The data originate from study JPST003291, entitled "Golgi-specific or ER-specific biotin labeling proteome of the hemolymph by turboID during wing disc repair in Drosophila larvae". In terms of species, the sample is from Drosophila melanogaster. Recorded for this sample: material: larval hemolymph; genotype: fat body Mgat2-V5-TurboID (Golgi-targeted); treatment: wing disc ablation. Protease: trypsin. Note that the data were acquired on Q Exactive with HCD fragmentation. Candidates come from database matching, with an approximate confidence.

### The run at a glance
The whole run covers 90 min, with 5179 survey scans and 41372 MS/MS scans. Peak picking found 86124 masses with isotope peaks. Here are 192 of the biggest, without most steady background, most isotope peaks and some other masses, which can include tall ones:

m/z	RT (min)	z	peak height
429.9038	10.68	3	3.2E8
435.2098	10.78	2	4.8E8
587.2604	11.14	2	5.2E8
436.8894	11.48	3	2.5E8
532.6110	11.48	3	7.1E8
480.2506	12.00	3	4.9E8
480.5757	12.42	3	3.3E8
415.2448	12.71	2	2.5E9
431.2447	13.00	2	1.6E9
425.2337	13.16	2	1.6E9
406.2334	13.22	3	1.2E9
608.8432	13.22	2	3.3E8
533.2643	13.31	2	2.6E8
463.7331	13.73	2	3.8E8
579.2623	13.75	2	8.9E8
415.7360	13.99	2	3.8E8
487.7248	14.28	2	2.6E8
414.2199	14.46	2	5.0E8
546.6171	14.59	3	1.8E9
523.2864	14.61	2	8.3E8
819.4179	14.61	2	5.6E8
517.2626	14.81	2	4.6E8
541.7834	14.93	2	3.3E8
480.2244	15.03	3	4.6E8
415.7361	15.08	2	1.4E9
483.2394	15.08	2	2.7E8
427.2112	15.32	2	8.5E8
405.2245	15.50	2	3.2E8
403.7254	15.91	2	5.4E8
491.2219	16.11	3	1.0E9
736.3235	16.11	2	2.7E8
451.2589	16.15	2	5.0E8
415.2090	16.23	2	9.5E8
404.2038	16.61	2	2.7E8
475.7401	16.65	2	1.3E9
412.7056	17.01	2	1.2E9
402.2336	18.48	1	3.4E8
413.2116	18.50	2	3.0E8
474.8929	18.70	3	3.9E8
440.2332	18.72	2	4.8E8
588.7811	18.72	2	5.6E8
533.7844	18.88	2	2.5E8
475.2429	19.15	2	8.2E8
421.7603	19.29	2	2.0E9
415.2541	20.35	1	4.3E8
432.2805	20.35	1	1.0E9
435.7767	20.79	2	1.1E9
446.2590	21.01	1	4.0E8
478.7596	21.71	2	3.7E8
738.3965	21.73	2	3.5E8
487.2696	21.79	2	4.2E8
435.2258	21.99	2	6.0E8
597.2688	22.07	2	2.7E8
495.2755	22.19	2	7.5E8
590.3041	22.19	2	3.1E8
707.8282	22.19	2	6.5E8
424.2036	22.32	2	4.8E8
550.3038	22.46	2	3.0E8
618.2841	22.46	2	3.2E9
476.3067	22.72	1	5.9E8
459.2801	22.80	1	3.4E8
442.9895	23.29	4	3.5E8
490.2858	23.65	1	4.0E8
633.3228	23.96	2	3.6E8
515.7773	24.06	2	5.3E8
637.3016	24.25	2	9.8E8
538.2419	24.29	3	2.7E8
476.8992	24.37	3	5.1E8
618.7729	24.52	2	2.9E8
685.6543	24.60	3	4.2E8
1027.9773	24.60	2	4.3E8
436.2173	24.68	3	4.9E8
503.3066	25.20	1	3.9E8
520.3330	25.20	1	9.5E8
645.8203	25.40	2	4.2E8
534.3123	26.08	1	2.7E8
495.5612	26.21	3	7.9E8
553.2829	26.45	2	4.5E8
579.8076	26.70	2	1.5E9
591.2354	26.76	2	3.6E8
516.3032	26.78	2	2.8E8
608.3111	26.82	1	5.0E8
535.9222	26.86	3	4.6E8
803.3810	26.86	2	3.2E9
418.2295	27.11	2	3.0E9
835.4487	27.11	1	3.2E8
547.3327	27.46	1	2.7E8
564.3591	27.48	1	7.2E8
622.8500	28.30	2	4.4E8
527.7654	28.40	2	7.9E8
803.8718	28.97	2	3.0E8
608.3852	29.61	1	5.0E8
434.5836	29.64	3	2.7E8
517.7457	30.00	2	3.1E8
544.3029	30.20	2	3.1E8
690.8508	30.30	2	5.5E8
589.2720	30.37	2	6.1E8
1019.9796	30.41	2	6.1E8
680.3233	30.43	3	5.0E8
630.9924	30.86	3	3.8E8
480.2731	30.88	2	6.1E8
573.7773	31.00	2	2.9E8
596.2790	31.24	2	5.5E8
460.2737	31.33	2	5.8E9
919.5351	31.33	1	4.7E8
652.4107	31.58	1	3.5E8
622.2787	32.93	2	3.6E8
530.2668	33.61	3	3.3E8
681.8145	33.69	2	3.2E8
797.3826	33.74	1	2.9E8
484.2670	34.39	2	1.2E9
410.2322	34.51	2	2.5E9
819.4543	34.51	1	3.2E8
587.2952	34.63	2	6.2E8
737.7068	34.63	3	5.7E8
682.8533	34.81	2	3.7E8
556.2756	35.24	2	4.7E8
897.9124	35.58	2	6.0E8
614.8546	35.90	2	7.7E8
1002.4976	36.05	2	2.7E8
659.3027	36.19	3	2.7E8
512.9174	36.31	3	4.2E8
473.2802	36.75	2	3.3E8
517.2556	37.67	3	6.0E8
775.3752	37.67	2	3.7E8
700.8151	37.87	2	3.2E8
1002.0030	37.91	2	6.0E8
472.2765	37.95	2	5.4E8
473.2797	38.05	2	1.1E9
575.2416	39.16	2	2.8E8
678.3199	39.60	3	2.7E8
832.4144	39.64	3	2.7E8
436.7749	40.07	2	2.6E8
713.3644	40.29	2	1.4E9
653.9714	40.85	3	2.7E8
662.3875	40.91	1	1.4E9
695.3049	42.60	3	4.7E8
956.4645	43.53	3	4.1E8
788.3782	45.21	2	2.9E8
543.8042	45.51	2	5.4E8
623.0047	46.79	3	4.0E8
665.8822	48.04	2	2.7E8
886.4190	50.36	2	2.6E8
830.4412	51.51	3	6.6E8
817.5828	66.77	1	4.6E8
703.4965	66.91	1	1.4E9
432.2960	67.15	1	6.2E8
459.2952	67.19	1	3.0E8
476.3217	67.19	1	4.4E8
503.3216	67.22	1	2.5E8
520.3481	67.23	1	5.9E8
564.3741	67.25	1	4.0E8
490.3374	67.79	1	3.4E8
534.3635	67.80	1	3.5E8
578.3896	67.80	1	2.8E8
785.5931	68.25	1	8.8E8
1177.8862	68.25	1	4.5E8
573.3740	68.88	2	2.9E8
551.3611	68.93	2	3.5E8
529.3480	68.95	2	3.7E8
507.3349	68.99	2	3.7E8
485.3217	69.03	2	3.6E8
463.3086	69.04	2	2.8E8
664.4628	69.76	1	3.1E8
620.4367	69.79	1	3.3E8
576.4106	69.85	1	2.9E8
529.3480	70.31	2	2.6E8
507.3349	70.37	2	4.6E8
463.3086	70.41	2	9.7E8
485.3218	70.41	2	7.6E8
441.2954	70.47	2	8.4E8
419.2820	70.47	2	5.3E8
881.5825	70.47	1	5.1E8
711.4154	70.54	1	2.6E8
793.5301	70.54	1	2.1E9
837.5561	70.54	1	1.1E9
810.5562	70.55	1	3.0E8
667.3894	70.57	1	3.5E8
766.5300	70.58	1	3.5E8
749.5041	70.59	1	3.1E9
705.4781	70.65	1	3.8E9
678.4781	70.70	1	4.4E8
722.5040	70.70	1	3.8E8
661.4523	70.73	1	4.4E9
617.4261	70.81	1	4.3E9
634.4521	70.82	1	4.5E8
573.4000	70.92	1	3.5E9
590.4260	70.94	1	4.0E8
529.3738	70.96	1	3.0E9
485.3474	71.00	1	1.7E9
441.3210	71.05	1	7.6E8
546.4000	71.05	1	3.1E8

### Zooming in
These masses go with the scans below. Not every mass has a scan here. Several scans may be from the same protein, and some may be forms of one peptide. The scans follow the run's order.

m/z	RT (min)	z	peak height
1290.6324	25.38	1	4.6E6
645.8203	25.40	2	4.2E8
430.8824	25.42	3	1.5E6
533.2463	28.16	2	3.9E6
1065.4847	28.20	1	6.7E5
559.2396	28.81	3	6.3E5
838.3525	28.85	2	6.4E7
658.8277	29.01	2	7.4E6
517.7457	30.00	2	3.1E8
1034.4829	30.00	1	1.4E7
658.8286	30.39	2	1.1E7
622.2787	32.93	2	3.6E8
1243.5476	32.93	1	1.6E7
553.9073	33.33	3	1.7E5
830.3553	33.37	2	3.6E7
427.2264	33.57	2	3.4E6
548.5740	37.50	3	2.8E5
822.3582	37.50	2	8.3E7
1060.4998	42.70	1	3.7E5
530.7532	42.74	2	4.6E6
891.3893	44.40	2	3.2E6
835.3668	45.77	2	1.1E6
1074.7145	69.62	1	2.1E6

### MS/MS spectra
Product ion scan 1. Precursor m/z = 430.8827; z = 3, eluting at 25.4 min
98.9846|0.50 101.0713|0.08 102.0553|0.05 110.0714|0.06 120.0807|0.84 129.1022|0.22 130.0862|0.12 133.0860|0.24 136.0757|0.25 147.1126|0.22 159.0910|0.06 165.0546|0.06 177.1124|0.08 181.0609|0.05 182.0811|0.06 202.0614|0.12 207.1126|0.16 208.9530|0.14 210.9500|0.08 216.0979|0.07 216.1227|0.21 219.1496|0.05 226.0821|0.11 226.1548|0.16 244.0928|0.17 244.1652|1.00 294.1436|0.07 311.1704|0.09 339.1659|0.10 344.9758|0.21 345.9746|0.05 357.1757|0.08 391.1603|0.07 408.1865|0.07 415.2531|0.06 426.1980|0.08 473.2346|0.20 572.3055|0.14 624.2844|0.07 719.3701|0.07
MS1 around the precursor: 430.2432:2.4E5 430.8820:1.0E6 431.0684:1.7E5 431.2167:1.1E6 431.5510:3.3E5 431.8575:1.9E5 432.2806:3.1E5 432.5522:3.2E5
Leading candidate: ENLSQFVNDPK
Confidence in the match: secure, 99%
Alternatives: nothing close
Protein: Larval serum protein 1 gamma chain (Lsp1gamma, P11997)
Labelled peaks:
101.0713	immonium Q
102.0553	a1+
120.0807	immonium F
129.1022	y1-H2O+
130.0862	y1-NH3+
147.1126	y1+
216.0979	a2+
226.0821	b2-H2O+
226.1548	y2-H2O+
244.0928	b2+
244.1652	y2+
339.1659	b3-H2O+
357.1757	b3+
426.1980	b4-H2O+
473.2346	y4+
572.3055	y5+
719.3701	y6+

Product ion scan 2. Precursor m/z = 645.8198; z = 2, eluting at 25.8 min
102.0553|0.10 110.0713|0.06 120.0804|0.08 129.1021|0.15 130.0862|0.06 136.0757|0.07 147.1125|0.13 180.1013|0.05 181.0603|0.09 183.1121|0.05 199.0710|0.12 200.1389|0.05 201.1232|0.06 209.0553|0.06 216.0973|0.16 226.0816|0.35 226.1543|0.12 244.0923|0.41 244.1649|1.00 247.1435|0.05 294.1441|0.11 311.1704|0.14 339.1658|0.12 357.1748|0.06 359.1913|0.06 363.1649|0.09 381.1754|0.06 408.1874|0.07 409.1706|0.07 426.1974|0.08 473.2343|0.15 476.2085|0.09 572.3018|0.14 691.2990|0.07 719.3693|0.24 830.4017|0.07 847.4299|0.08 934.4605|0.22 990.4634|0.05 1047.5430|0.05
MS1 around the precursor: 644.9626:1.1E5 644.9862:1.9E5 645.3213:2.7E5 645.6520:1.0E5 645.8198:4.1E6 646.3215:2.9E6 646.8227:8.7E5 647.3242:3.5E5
Same neutral mass as scan 1, in a different charge state and at about the same time. Recurring here: scan 1's b2+, b3+, y1+, y2+, y4+, y5+ and y6+.
Leading candidate: ENLSQFVNDPK
Confidence in the match: secure, 99%
Alternatives: nothing close
Protein: Larval serum protein 1 gamma chain (Lsp1gamma, P11997)
Labelled peaks:
102.0553	a1+
120.0804	immonium F
129.1021	y1-H2O+
130.0862	y1-NH3+
147.1125	y1+
183.1121	int. LS-H2O
201.1232	int. LS
216.0973	a2+
226.0816	b2-H2O+
226.1543	y2-H2O+
244.0923	b2+
244.1649	y2+
247.1435	int. FV
339.1658	b3-H2O+
357.1748	b3+
359.1913	y3+
363.1649	int. SQF
426.1974	b4-H2O+
473.2343	y4+
572.3018	y5+
719.3693	y6+
830.4017	y7-NH3+
847.4299	y7+
934.4605	y8+
1047.5430	y9+

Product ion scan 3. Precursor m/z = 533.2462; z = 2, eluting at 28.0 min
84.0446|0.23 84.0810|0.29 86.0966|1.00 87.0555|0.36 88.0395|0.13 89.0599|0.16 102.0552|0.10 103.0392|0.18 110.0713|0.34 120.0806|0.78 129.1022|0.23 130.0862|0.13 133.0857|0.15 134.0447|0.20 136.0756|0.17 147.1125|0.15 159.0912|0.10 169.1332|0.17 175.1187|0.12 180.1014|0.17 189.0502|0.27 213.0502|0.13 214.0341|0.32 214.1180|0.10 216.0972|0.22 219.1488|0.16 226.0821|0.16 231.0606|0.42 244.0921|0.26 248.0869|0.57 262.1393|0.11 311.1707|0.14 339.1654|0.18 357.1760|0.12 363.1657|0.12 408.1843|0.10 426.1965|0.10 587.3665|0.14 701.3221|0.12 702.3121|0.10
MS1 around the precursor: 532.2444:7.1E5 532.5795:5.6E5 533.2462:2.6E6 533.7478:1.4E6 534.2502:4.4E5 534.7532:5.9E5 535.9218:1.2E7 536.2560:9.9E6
Compared with scan 2, this peptide measures about 225.15 Da lighter. The peaks in common include scan 2's b2+ and b3+. Moved by the same mass: scan 2's y3+ to 134.0447 (y1+ here), y4+ to 248.0869 (y2+ here).
Leading candidate: ENLSQFVND
Confidence in the match: secure, 98%
Alternatives: nothing close
Protein: Larval serum protein 1 gamma chain (Lsp1gamma, P11997)
Labelled peaks:
84.0446	immonium E-H2O
86.0966	immonium L/I
87.0555	immonium N
88.0395	immonium D
102.0552	a1+
120.0806	immonium F
134.0447	y1+
214.1180	int. VN
216.0972	a2+
226.0821	b2-H2O+
231.0606	y2-NH3+
244.0921	b2+
248.0869	y2+
339.1654	b3-H2O+
357.1760	b3+
363.1657	int. SQF
426.1965	b4-H2O+
701.3221	b6-H2O+
702.3121	b6-NH3+

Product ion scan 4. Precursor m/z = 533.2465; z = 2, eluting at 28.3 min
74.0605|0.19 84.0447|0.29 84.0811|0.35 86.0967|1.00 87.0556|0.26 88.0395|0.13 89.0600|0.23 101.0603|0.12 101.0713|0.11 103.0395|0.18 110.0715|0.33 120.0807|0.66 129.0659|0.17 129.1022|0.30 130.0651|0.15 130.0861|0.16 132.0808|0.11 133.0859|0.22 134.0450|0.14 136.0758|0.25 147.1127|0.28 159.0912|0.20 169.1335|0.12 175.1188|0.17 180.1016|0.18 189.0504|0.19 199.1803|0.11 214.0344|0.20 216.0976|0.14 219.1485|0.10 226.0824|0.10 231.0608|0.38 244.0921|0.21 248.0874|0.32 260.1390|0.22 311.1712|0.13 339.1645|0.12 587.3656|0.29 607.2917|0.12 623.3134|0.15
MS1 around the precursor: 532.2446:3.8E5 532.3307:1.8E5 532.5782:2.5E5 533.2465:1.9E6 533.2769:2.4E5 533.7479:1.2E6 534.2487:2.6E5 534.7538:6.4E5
Leading candidate: ENLSQFVND
Confidence in the match: uncertain, 50%
Alternatives: nothing close
Protein: Larval serum protein 1 gamma chain (Lsp1gamma, P11997), if the peptide is right
Labelled peaks:
84.0447	immonium E-H2O
86.0967	immonium L/I
87.0556	immonium N
88.0395	immonium D
101.0713	immonium Q
120.0807	immonium F
134.0450	y1+
216.0976	a2+
226.0824	b2-H2O+
231.0608	y2-NH3+
244.0921	b2+
248.0874	y2+
339.1645	b3-H2O+

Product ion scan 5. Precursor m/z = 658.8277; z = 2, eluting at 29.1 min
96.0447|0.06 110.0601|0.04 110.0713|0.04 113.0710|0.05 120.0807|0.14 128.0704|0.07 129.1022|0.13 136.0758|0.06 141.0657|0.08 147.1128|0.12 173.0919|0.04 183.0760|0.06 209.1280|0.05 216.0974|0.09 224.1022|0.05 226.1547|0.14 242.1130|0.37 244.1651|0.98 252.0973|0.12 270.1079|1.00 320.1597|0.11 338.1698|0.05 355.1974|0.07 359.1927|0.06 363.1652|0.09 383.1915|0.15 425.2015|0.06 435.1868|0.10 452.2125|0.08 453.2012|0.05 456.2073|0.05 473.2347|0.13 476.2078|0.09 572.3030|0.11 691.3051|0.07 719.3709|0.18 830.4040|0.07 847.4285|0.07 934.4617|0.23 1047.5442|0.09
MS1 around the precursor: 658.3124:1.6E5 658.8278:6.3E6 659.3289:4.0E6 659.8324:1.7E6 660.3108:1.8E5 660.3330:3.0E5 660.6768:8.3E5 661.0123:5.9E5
Compared with scan 1, this peptide measures about 26.01 Da heavier. The peaks in common include that scan's y1+, y2+, y4+, y5+ and y6+. Moved by the same mass: that scan's b2+ to 270.1079, b3+ to 383.1915.
Leading candidate: [Delta:H(2)C(2)]-ENLSQFVNDPK
Confidence in the match: probable, 90%
Alternatives: nothing close
Protein: Larval serum protein 1 gamma chain (Lsp1gamma, P11997)
Labelled peaks:
120.0807	immonium F
128.0704	a1+
129.1022	y1-H2O+
147.1128	y1+
216.0974	int. SQ
226.1547	y2-H2O+
242.1130	a2+
244.1651	y2+
252.0973	b2-H2O+
270.1079	b2+
355.1974	a3+
359.1927	y3+
363.1652	int. SQF
383.1915	b3+
452.2125	b4-H2O+
453.2012	b4-NH3+
456.2073	y4-NH3+
473.2347	y4+
572.3030	y5+
719.3709	y6+
830.4040	y7-NH3+
847.4285	y7+
934.4617	y8+
1047.5442	y9+

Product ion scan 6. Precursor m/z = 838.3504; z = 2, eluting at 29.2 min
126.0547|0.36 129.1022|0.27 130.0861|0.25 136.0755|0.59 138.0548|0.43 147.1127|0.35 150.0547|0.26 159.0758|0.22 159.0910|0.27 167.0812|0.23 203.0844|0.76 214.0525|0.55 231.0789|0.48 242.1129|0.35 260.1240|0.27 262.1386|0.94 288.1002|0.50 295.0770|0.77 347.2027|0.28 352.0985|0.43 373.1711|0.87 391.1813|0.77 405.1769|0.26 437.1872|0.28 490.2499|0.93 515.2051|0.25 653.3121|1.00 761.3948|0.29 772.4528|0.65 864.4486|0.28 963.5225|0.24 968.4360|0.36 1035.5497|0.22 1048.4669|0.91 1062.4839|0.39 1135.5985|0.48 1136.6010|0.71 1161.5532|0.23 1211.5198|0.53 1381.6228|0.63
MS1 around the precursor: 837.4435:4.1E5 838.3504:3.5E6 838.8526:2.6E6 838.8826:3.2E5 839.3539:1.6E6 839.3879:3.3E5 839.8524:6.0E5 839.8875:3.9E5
Leading candidate: M[Oxidation]M[Oxidation]GLDQEWYVEDK
Confidence in the match: secure, 99%
Alternatives: nothing close
Protein: Larval serum protein 1 gamma chain (Lsp1gamma, P11997)
Labelled peaks:
129.1022	y1-H2O+
130.0861	y1-NH3+
136.0755	immonium Y
147.1127	y1+
159.0910	immonium W
231.0789	b2-CH4SO+
262.1386	y2+
288.1002	b3-CH4SO+
295.0770	b2+
352.0985	b3+
373.1711	y3-H2O+
391.1813	y3+
490.2499	y4+
653.3121	y5+
968.4360	y7+
1211.5198	y9+
1381.6228	y11+

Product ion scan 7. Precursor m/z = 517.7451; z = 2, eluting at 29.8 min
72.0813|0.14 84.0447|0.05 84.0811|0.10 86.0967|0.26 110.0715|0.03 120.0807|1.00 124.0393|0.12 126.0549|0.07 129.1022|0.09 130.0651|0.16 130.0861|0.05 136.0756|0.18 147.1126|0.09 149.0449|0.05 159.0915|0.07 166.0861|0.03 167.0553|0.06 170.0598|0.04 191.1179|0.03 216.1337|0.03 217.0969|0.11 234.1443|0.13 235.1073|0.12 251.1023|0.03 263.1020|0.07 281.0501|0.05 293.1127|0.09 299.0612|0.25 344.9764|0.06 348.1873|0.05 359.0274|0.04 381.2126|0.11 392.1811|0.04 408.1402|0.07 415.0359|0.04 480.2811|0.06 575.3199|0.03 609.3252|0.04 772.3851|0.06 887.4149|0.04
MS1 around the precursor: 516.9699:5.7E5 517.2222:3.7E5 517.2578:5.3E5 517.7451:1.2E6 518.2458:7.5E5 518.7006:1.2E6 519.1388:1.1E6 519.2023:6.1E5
Leading candidate: FDYEVFSK
Confidence in the match: secure, 99%
Alternatives: nothing close
Protein: Larval serum protein 1 gamma chain (Lsp1gamma, P11997)
Labelled peaks:
72.0813	immonium V
84.0447	immonium E-H2O
84.0811	immonium K-NH3
120.0807	immonium F
129.1022	y1-H2O+
130.0861	y1-NH3+
136.0756	immonium Y
147.1126	y1+
216.1337	y2-H2O+
234.1443	y2+
235.1073	a2+
263.1020	b2+
293.1127	int. YE
381.2126	y3+
392.1811	int. YEV
408.1402	int. DYE
480.2811	y4+
609.3252	y5+
772.3851	y6+
887.4149	y7+

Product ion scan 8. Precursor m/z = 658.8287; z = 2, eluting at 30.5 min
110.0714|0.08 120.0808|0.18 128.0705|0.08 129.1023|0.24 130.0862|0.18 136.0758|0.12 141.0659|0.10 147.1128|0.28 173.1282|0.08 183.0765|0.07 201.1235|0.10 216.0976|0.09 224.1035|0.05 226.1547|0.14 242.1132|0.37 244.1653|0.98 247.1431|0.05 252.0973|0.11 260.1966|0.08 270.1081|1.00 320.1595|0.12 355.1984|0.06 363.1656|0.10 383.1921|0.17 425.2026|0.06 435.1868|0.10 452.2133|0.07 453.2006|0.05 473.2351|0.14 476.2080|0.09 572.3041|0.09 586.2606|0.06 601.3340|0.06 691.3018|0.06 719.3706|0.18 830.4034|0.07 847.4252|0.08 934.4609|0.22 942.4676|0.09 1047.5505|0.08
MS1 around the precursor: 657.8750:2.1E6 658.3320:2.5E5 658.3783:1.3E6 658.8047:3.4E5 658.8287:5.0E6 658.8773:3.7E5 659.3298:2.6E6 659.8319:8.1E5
Same precursor as scan 5. The peaks in common include scan 5's y1+, y2+, y4+, y5+, y6+, y7+, y8+ and y9+.
Leading candidate: [Delta:H(2)C(2)]-ENLSQFVNDPK
Confidence in the match: probable, 90%
Alternatives: nothing close
Protein: Larval serum protein 1 gamma chain (Lsp1gamma, P11997)
Labelled peaks:
120.0808	immonium F
128.0705	a1+
129.1023	y1-H2O+
130.0862	y1-NH3+
147.1128	y1+
173.1282	int. LS-CO
201.1235	int. LS
216.0976	int. SQ
226.1547	y2-H2O+
242.1132	a2+
244.1653	y2+
247.1431	int. FV
252.0973	b2-H2O+
270.1081	b2+
355.1984	a3+
363.1656	int. SQF
383.1921	b3+
452.2133	b4-H2O+
453.2006	b4-NH3+
473.2351	y4+
572.3041	y5+
719.3706	y6+
830.4034	y7-NH3+
847.4252	y7+
934.4609	y8+
1047.5505	y9+

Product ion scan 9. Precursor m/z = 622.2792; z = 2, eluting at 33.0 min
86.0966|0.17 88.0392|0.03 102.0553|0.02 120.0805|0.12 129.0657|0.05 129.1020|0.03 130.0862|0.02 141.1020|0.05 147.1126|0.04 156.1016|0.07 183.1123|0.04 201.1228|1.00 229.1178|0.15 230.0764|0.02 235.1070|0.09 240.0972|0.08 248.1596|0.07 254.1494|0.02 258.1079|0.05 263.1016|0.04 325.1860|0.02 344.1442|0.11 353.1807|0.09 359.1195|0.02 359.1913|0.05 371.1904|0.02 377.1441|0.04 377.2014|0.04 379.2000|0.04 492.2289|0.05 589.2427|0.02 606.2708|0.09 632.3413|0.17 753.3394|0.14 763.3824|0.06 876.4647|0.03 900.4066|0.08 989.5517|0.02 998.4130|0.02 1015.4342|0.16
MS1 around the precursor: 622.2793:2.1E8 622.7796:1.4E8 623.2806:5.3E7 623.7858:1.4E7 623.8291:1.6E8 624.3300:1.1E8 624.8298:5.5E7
Leading candidate: DIDFFNDETK
Confidence in the match: secure, 99%
Alternatives: nothing close
Protein: Larval serum protein 1 gamma chain (Lsp1gamma, P11997)
Labelled peaks:
86.0966	immonium L/I
88.0392	a1+
102.0553	immonium E
120.0805	immonium F
129.1020	y1-H2O+
130.0862	y1-NH3+
147.1126	y1+
201.1228	a2+
229.1178	b2+
230.0764	int. ND
235.1070	int. DF-CO
248.1596	y2+
263.1016	int. DF
344.1442	b3+
359.1195	int. NDE
359.1913	y3-H2O+
377.1441	int. FND
377.2014	y3+
492.2289	y4+
589.2427	y5-NH3+
606.2708	y5+
753.3394	y6+
900.4066	y7+
998.4130	y8-NH3+
1015.4342	y8+

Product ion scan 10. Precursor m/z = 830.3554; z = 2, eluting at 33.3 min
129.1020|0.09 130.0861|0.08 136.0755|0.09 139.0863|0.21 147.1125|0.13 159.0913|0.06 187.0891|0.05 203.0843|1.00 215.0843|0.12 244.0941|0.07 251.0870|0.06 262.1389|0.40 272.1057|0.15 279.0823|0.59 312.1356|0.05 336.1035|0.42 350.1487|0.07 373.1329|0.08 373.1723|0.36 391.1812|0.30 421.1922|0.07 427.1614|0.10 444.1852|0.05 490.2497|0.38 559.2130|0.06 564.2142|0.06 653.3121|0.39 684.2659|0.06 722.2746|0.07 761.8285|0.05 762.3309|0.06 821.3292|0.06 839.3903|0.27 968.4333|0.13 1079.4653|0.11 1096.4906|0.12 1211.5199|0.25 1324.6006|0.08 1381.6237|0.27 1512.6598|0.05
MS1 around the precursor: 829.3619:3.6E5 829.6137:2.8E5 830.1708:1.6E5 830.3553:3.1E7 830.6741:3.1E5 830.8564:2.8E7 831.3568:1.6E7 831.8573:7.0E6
Against scan 6, this peptide measures about 15.99 Da lighter. Recurring here: scan 6's y1+, y2+, y3+, y4+, y5+, y7+, y9+ and y11+. Shifted by that mass: scan 6's b2+ to 279.0823, b3+ to 336.1035.
Leading candidate: M[Oxidation]MGLDQEWYVEDK
Confidence in the match: probable, 90%
Alternatives: MM[Oxidation]GLDQEWYVEDK (outside chance, 10%)
Protein: Larval serum protein 1 gamma chain (Lsp1gamma, P11997)
Labelled peaks (best match):
129.1020	y1-H2O+
130.0861	y1-NH3+
136.0755	immonium Y
147.1125	y1+
159.0913	immonium W
215.0843	b2-CH4SO+
244.0941	int. DQ
251.0870	a2+
262.1389	y2+
272.1057	b3-CH4SO+
279.0823	b2+
336.1035	b3+
350.1487	int. WY
373.1329	int. DQE
373.1723	y3-H2O+
391.1812	y3+
444.1852	int. QEW
490.2497	y4+
559.2130	int. DQEW
564.2142	b5+
653.3121	y5+
839.3903	y6+
968.4333	y7+
1079.4653	y8-NH3+
1096.4906	y8+
1211.5199	y9+
1324.6006	y10+
1381.6237	y11+
1512.6598	y12+

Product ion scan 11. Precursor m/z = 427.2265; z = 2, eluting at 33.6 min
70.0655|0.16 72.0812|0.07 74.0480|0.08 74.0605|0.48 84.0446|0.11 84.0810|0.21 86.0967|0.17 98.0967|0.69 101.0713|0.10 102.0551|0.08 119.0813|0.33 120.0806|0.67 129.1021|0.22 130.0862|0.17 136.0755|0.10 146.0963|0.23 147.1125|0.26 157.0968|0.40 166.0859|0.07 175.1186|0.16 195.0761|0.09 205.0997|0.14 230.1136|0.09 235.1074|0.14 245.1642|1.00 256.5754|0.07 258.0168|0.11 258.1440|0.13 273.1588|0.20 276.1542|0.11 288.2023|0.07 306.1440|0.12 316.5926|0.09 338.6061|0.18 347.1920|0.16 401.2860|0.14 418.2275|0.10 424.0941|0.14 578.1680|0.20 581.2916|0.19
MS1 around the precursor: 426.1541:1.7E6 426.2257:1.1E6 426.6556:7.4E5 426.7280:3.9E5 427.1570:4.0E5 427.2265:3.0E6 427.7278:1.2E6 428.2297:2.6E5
Leading candidate: [Delta:H(2)C(2)]-FVYAAEK
Confidence in the match: probable, 85%
Alternatives: nothing close
Protein: Larval serum protein 1 gamma chain (Lsp1gamma, P11997)
Labelled peaks:
72.0812	immonium V
84.0446	immonium E-H2O
84.0810	immonium K-NH3
102.0551	immonium E
120.0806	immonium F
129.1021	y1-H2O+
130.0862	y1-NH3+
136.0755	immonium Y
146.0963	a1+
147.1125	y1+
235.1074	int. YA
245.1642	a2+
258.1440	y2-H2O+
273.1588	b2+
276.1542	y2+
306.1440	int. YAA
347.1920	y3+
418.2275	y4+
581.2916	y5+

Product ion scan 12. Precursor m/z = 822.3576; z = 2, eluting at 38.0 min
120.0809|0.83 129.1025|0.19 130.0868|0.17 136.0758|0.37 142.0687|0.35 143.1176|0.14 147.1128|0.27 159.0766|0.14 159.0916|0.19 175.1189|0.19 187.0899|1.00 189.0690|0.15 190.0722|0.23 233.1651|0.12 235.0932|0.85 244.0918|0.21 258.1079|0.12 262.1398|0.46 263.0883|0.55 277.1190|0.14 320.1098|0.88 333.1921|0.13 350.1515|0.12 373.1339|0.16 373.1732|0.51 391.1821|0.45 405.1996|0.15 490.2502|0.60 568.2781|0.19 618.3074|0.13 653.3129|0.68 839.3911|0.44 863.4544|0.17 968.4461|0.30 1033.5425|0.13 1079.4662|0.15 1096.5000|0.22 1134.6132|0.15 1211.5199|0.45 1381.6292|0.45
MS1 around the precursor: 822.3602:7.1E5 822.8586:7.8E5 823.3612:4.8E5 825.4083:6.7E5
Relative to scan 10, the neutral mass is about 16.00 Da lighter. The peaks in common include that scan's y2+, y3+, y4+, y5+, y6+, y8+, y9+ and y11+. Shifted by that mass: that scan's b2+ to 263.0883, b3+ to 320.1098.
Leading candidate: MMGLDQEWYVEDK
Confidence in the match: secure, 99%
Alternatives: nothing close
Protein: Larval serum protein 1 gamma chain (Lsp1gamma, P11997)
Labelled peaks:
129.1025	y1-H2O+
130.0868	y1-NH3+
136.0758	immonium Y
147.1128	y1+
159.0916	immonium W
189.0690	int. MG
235.0932	a2+
244.0918	int. DQ
258.1079	int. QE
262.1398	y2+
263.0883	b2+
320.1098	b3+
350.1515	int. WY
373.1339	int. DQE
373.1732	y3-H2O+
391.1821	y3+
490.2502	y4+
653.3129	y5+
839.3911	y6+
1079.4662	y8-NH3+
1096.5000	y8+
1211.5199	y9+
1381.6292	y11+

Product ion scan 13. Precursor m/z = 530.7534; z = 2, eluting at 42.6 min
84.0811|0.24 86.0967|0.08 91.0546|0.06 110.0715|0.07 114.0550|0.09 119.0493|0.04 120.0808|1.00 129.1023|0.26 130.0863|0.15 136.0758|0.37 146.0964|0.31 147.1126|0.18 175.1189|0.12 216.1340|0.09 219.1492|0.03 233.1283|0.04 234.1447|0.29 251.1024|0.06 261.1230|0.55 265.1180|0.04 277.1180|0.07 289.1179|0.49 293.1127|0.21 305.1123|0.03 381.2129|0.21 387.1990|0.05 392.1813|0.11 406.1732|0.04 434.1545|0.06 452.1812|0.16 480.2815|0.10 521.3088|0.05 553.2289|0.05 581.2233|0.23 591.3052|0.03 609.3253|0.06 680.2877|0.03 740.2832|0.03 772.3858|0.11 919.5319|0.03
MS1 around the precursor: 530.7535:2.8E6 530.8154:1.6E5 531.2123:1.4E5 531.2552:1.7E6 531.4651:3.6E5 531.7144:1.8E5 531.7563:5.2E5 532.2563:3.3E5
Against scan 7, this peptide measures about 26.02 Da heavier. Shared peaks include scan 7's y1+, y2+, y3+, y4+, y5+ and y6+. Moved by the same mass: scan 7's b2+ to 289.1179.
Leading candidate: [Delta:H(2)C(2)]-FDYEVFSK
Confidence in the match: probable, 90%
Alternatives: nothing close
Protein: Larval serum protein 1 gamma chain (Lsp1gamma, P11997)
Labelled peaks:
84.0811	immonium K-NH3
120.0808	immonium F
129.1023	y1-H2O+
130.0863	y1-NH3+
136.0758	immonium Y
146.0964	a1+
147.1126	y1+
216.1340	y2-H2O+
234.1447	y2+
261.1230	a2+
265.1180	int. YE-CO
289.1179	b2+
293.1127	int. YE
381.2129	y3+
392.1813	int. YEV
452.1812	b3+
480.2815	y4+
553.2289	a4+
581.2233	b4+
609.3253	y5+
680.2877	b5+
772.3858	y6+

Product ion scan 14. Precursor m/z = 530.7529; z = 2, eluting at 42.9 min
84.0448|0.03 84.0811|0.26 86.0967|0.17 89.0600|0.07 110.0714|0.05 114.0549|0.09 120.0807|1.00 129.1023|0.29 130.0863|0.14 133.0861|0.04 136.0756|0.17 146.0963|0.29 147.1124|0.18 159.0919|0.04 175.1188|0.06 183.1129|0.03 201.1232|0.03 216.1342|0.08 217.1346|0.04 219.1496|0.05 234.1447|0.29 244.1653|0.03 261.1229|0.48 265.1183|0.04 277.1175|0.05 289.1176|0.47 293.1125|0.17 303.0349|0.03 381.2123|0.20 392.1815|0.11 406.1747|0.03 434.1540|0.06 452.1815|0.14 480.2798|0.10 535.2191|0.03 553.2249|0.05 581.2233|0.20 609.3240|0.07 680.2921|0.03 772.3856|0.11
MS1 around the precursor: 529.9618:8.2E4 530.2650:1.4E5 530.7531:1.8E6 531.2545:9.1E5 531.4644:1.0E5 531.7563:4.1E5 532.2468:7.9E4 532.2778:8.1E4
Same precursor as scan 13 and at about the same time. Recurring here: that scan's b4+, b5+, y1+, y2+, y3+, y4+, y5+ and y6+.
Leading candidate: [Delta:H(2)C(2)]-FDYEVFSK
Confidence in the match: probable, 90%
Alternatives: nothing close
Protein: Larval serum protein 1 gamma chain (Lsp1gamma, P11997)
Labelled peaks:
84.0448	immonium E-H2O
84.0811	immonium K-NH3
120.0807	immonium F
129.1023	y1-H2O+
130.0863	y1-NH3+
136.0756	immonium Y
146.0963	a1+
147.1124	y1+
216.1342	y2-H2O+
234.1447	y2+
261.1229	a2+
265.1183	int. YE-CO
289.1176	b2+
293.1125	int. YE
381.2123	y3+
392.1815	int. YEV
452.1815	b3+
480.2798	y4+
553.2249	a4+
581.2233	b4+
609.3240	y5+
680.2921	b5+
772.3856	y6+

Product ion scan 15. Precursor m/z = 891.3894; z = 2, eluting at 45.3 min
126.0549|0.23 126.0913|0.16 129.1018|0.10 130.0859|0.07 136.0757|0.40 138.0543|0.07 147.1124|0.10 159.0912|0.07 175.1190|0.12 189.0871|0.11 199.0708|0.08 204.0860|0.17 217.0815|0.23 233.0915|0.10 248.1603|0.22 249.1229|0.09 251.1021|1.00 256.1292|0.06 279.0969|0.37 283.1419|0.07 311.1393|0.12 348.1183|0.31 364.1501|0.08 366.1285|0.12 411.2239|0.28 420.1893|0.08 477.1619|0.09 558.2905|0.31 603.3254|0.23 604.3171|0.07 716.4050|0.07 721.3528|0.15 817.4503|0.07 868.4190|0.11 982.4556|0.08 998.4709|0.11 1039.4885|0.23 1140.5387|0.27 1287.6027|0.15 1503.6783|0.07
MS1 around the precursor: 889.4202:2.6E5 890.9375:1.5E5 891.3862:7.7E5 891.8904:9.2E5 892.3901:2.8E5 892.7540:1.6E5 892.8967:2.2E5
Leading candidate: DYSEFTGNFYFYTK
Confidence in the match: secure, 99%
Alternatives: nothing close
Protein: Larval serum protein 1 gamma chain (Lsp1gamma, P11997)
Labelled peaks:
129.1018	y1-H2O+
130.0859	y1-NH3+
136.0757	immonium Y
147.1124	y1+
189.0871	int. SE-CO
199.0708	int. SE-H2O
217.0815	int. SE
248.1603	y2+
249.1229	int. FT
251.1021	a2+
279.0969	b2+
283.1419	int. FY-CO
311.1393	int. FY
348.1183	b3-H2O+
364.1501	int. SEF
366.1285	b3+
411.2239	y3+
420.1893	int. FTGN
477.1619	b4-H2O+
558.2905	y4+
721.3528	y5+
868.4190	y6+
982.4556	y7+
1039.4885	y8+
1140.5387	y9+
1287.6027	y10+
1503.6783	y12+

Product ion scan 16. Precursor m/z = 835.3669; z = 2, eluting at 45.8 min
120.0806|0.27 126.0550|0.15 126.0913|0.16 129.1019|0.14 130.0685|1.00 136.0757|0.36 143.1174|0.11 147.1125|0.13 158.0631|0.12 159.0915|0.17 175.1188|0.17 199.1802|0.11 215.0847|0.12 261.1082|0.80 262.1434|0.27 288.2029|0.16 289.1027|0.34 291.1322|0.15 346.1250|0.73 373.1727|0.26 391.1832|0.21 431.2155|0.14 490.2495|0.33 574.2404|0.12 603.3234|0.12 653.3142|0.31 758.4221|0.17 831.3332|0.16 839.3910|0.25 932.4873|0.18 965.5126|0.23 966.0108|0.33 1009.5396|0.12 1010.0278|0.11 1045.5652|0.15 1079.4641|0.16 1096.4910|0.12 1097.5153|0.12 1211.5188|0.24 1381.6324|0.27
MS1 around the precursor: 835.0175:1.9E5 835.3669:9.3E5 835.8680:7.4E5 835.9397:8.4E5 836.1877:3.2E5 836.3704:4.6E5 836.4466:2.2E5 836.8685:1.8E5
Compared with scan 12, the neutral mass is about 26.02 Da heavier. Shared peaks include scan 12's y2+, y3+, y4+, y5+, y6+, y8+, y9+ and y11+. Moved by the same mass: scan 12's b2+ to 289.1027, b3+ to 346.1250.
Leading candidate: [Delta:H(2)C(2)]-MMGLDQEWYVEDK
Confidence in the match: probable, 85%
Alternatives: nothing close
Protein: Larval serum protein 1 gamma chain (Lsp1gamma, P11997)
Labelled peaks:
129.1019	y1-H2O+
130.0685	a1+
136.0757	immonium Y
147.1125	y1+
158.0631	b1+
159.0915	immonium W
261.1082	a2+
262.1434	y2+
289.1027	b2+
346.1250	b3+
373.1727	y3-H2O+
391.1832	y3+
490.2495	y4+
574.2404	b5+
653.3142	y5+
831.3332	b7+
839.3910	y6+
1079.4641	y8-NH3+
1096.4910	y8+
1211.5188	y9+
1381.6324	y11+

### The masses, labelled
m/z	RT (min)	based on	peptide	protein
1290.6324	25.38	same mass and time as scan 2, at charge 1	ENLSQFVNDPK	Lsp1gamma
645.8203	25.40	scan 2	ENLSQFVNDPK	Lsp1gamma
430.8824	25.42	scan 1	ENLSQFVNDPK	Lsp1gamma
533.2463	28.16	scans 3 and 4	ENLSQFVND	Lsp1gamma
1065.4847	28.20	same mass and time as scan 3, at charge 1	ENLSQFVND	Lsp1gamma
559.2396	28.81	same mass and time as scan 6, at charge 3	M[Oxidation]M[Oxidation]GLDQEWYVEDK	Lsp1gamma
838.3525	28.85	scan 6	M[Oxidation]M[Oxidation]GLDQEWYVEDK	Lsp1gamma
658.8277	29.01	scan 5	[Delta:H(2)C(2)]-ENLSQFVNDPK	Lsp1gamma
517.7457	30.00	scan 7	FDYEVFSK	Lsp1gamma
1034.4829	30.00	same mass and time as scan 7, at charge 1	FDYEVFSK	Lsp1gamma
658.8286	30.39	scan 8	[Delta:H(2)C(2)]-ENLSQFVNDPK	Lsp1gamma
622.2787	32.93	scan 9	DIDFFNDETK	Lsp1gamma
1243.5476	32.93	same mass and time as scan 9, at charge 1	DIDFFNDETK	Lsp1gamma
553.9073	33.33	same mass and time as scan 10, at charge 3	M[Oxidation]MGLDQEWYVEDK (site uncertain)	Lsp1gamma
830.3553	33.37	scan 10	M[Oxidation]MGLDQEWYVEDK (site uncertain)	Lsp1gamma
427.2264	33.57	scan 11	[Delta:H(2)C(2)]-FVYAAEK	Lsp1gamma
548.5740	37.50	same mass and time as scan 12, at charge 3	MMGLDQEWYVEDK	Lsp1gamma
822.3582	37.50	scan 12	MMGLDQEWYVEDK	Lsp1gamma
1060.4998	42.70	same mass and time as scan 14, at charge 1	[Delta:H(2)C(2)]-FDYEVFSK	Lsp1gamma
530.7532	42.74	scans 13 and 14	[Delta:H(2)C(2)]-FDYEVFSK	Lsp1gamma
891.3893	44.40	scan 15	DYSEFTGNFYFYTK	Lsp1gamma
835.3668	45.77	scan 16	[Delta:H(2)C(2)]-MMGLDQEWYVEDK	Lsp1gamma
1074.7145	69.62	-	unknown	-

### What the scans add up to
- Scans 1, 2, 3, 5, 6, 7, 8, 9, 10, 11, 12, 13, 14, 15 and 16: 7 peptides of Larval serum protein 1 gamma chain (Lsp1gamma, P11997). These scans cover residues 172-186, 201-214, 224-236, 241-251 and 271-280 of its 772 residues. Scan 4 may belong here too.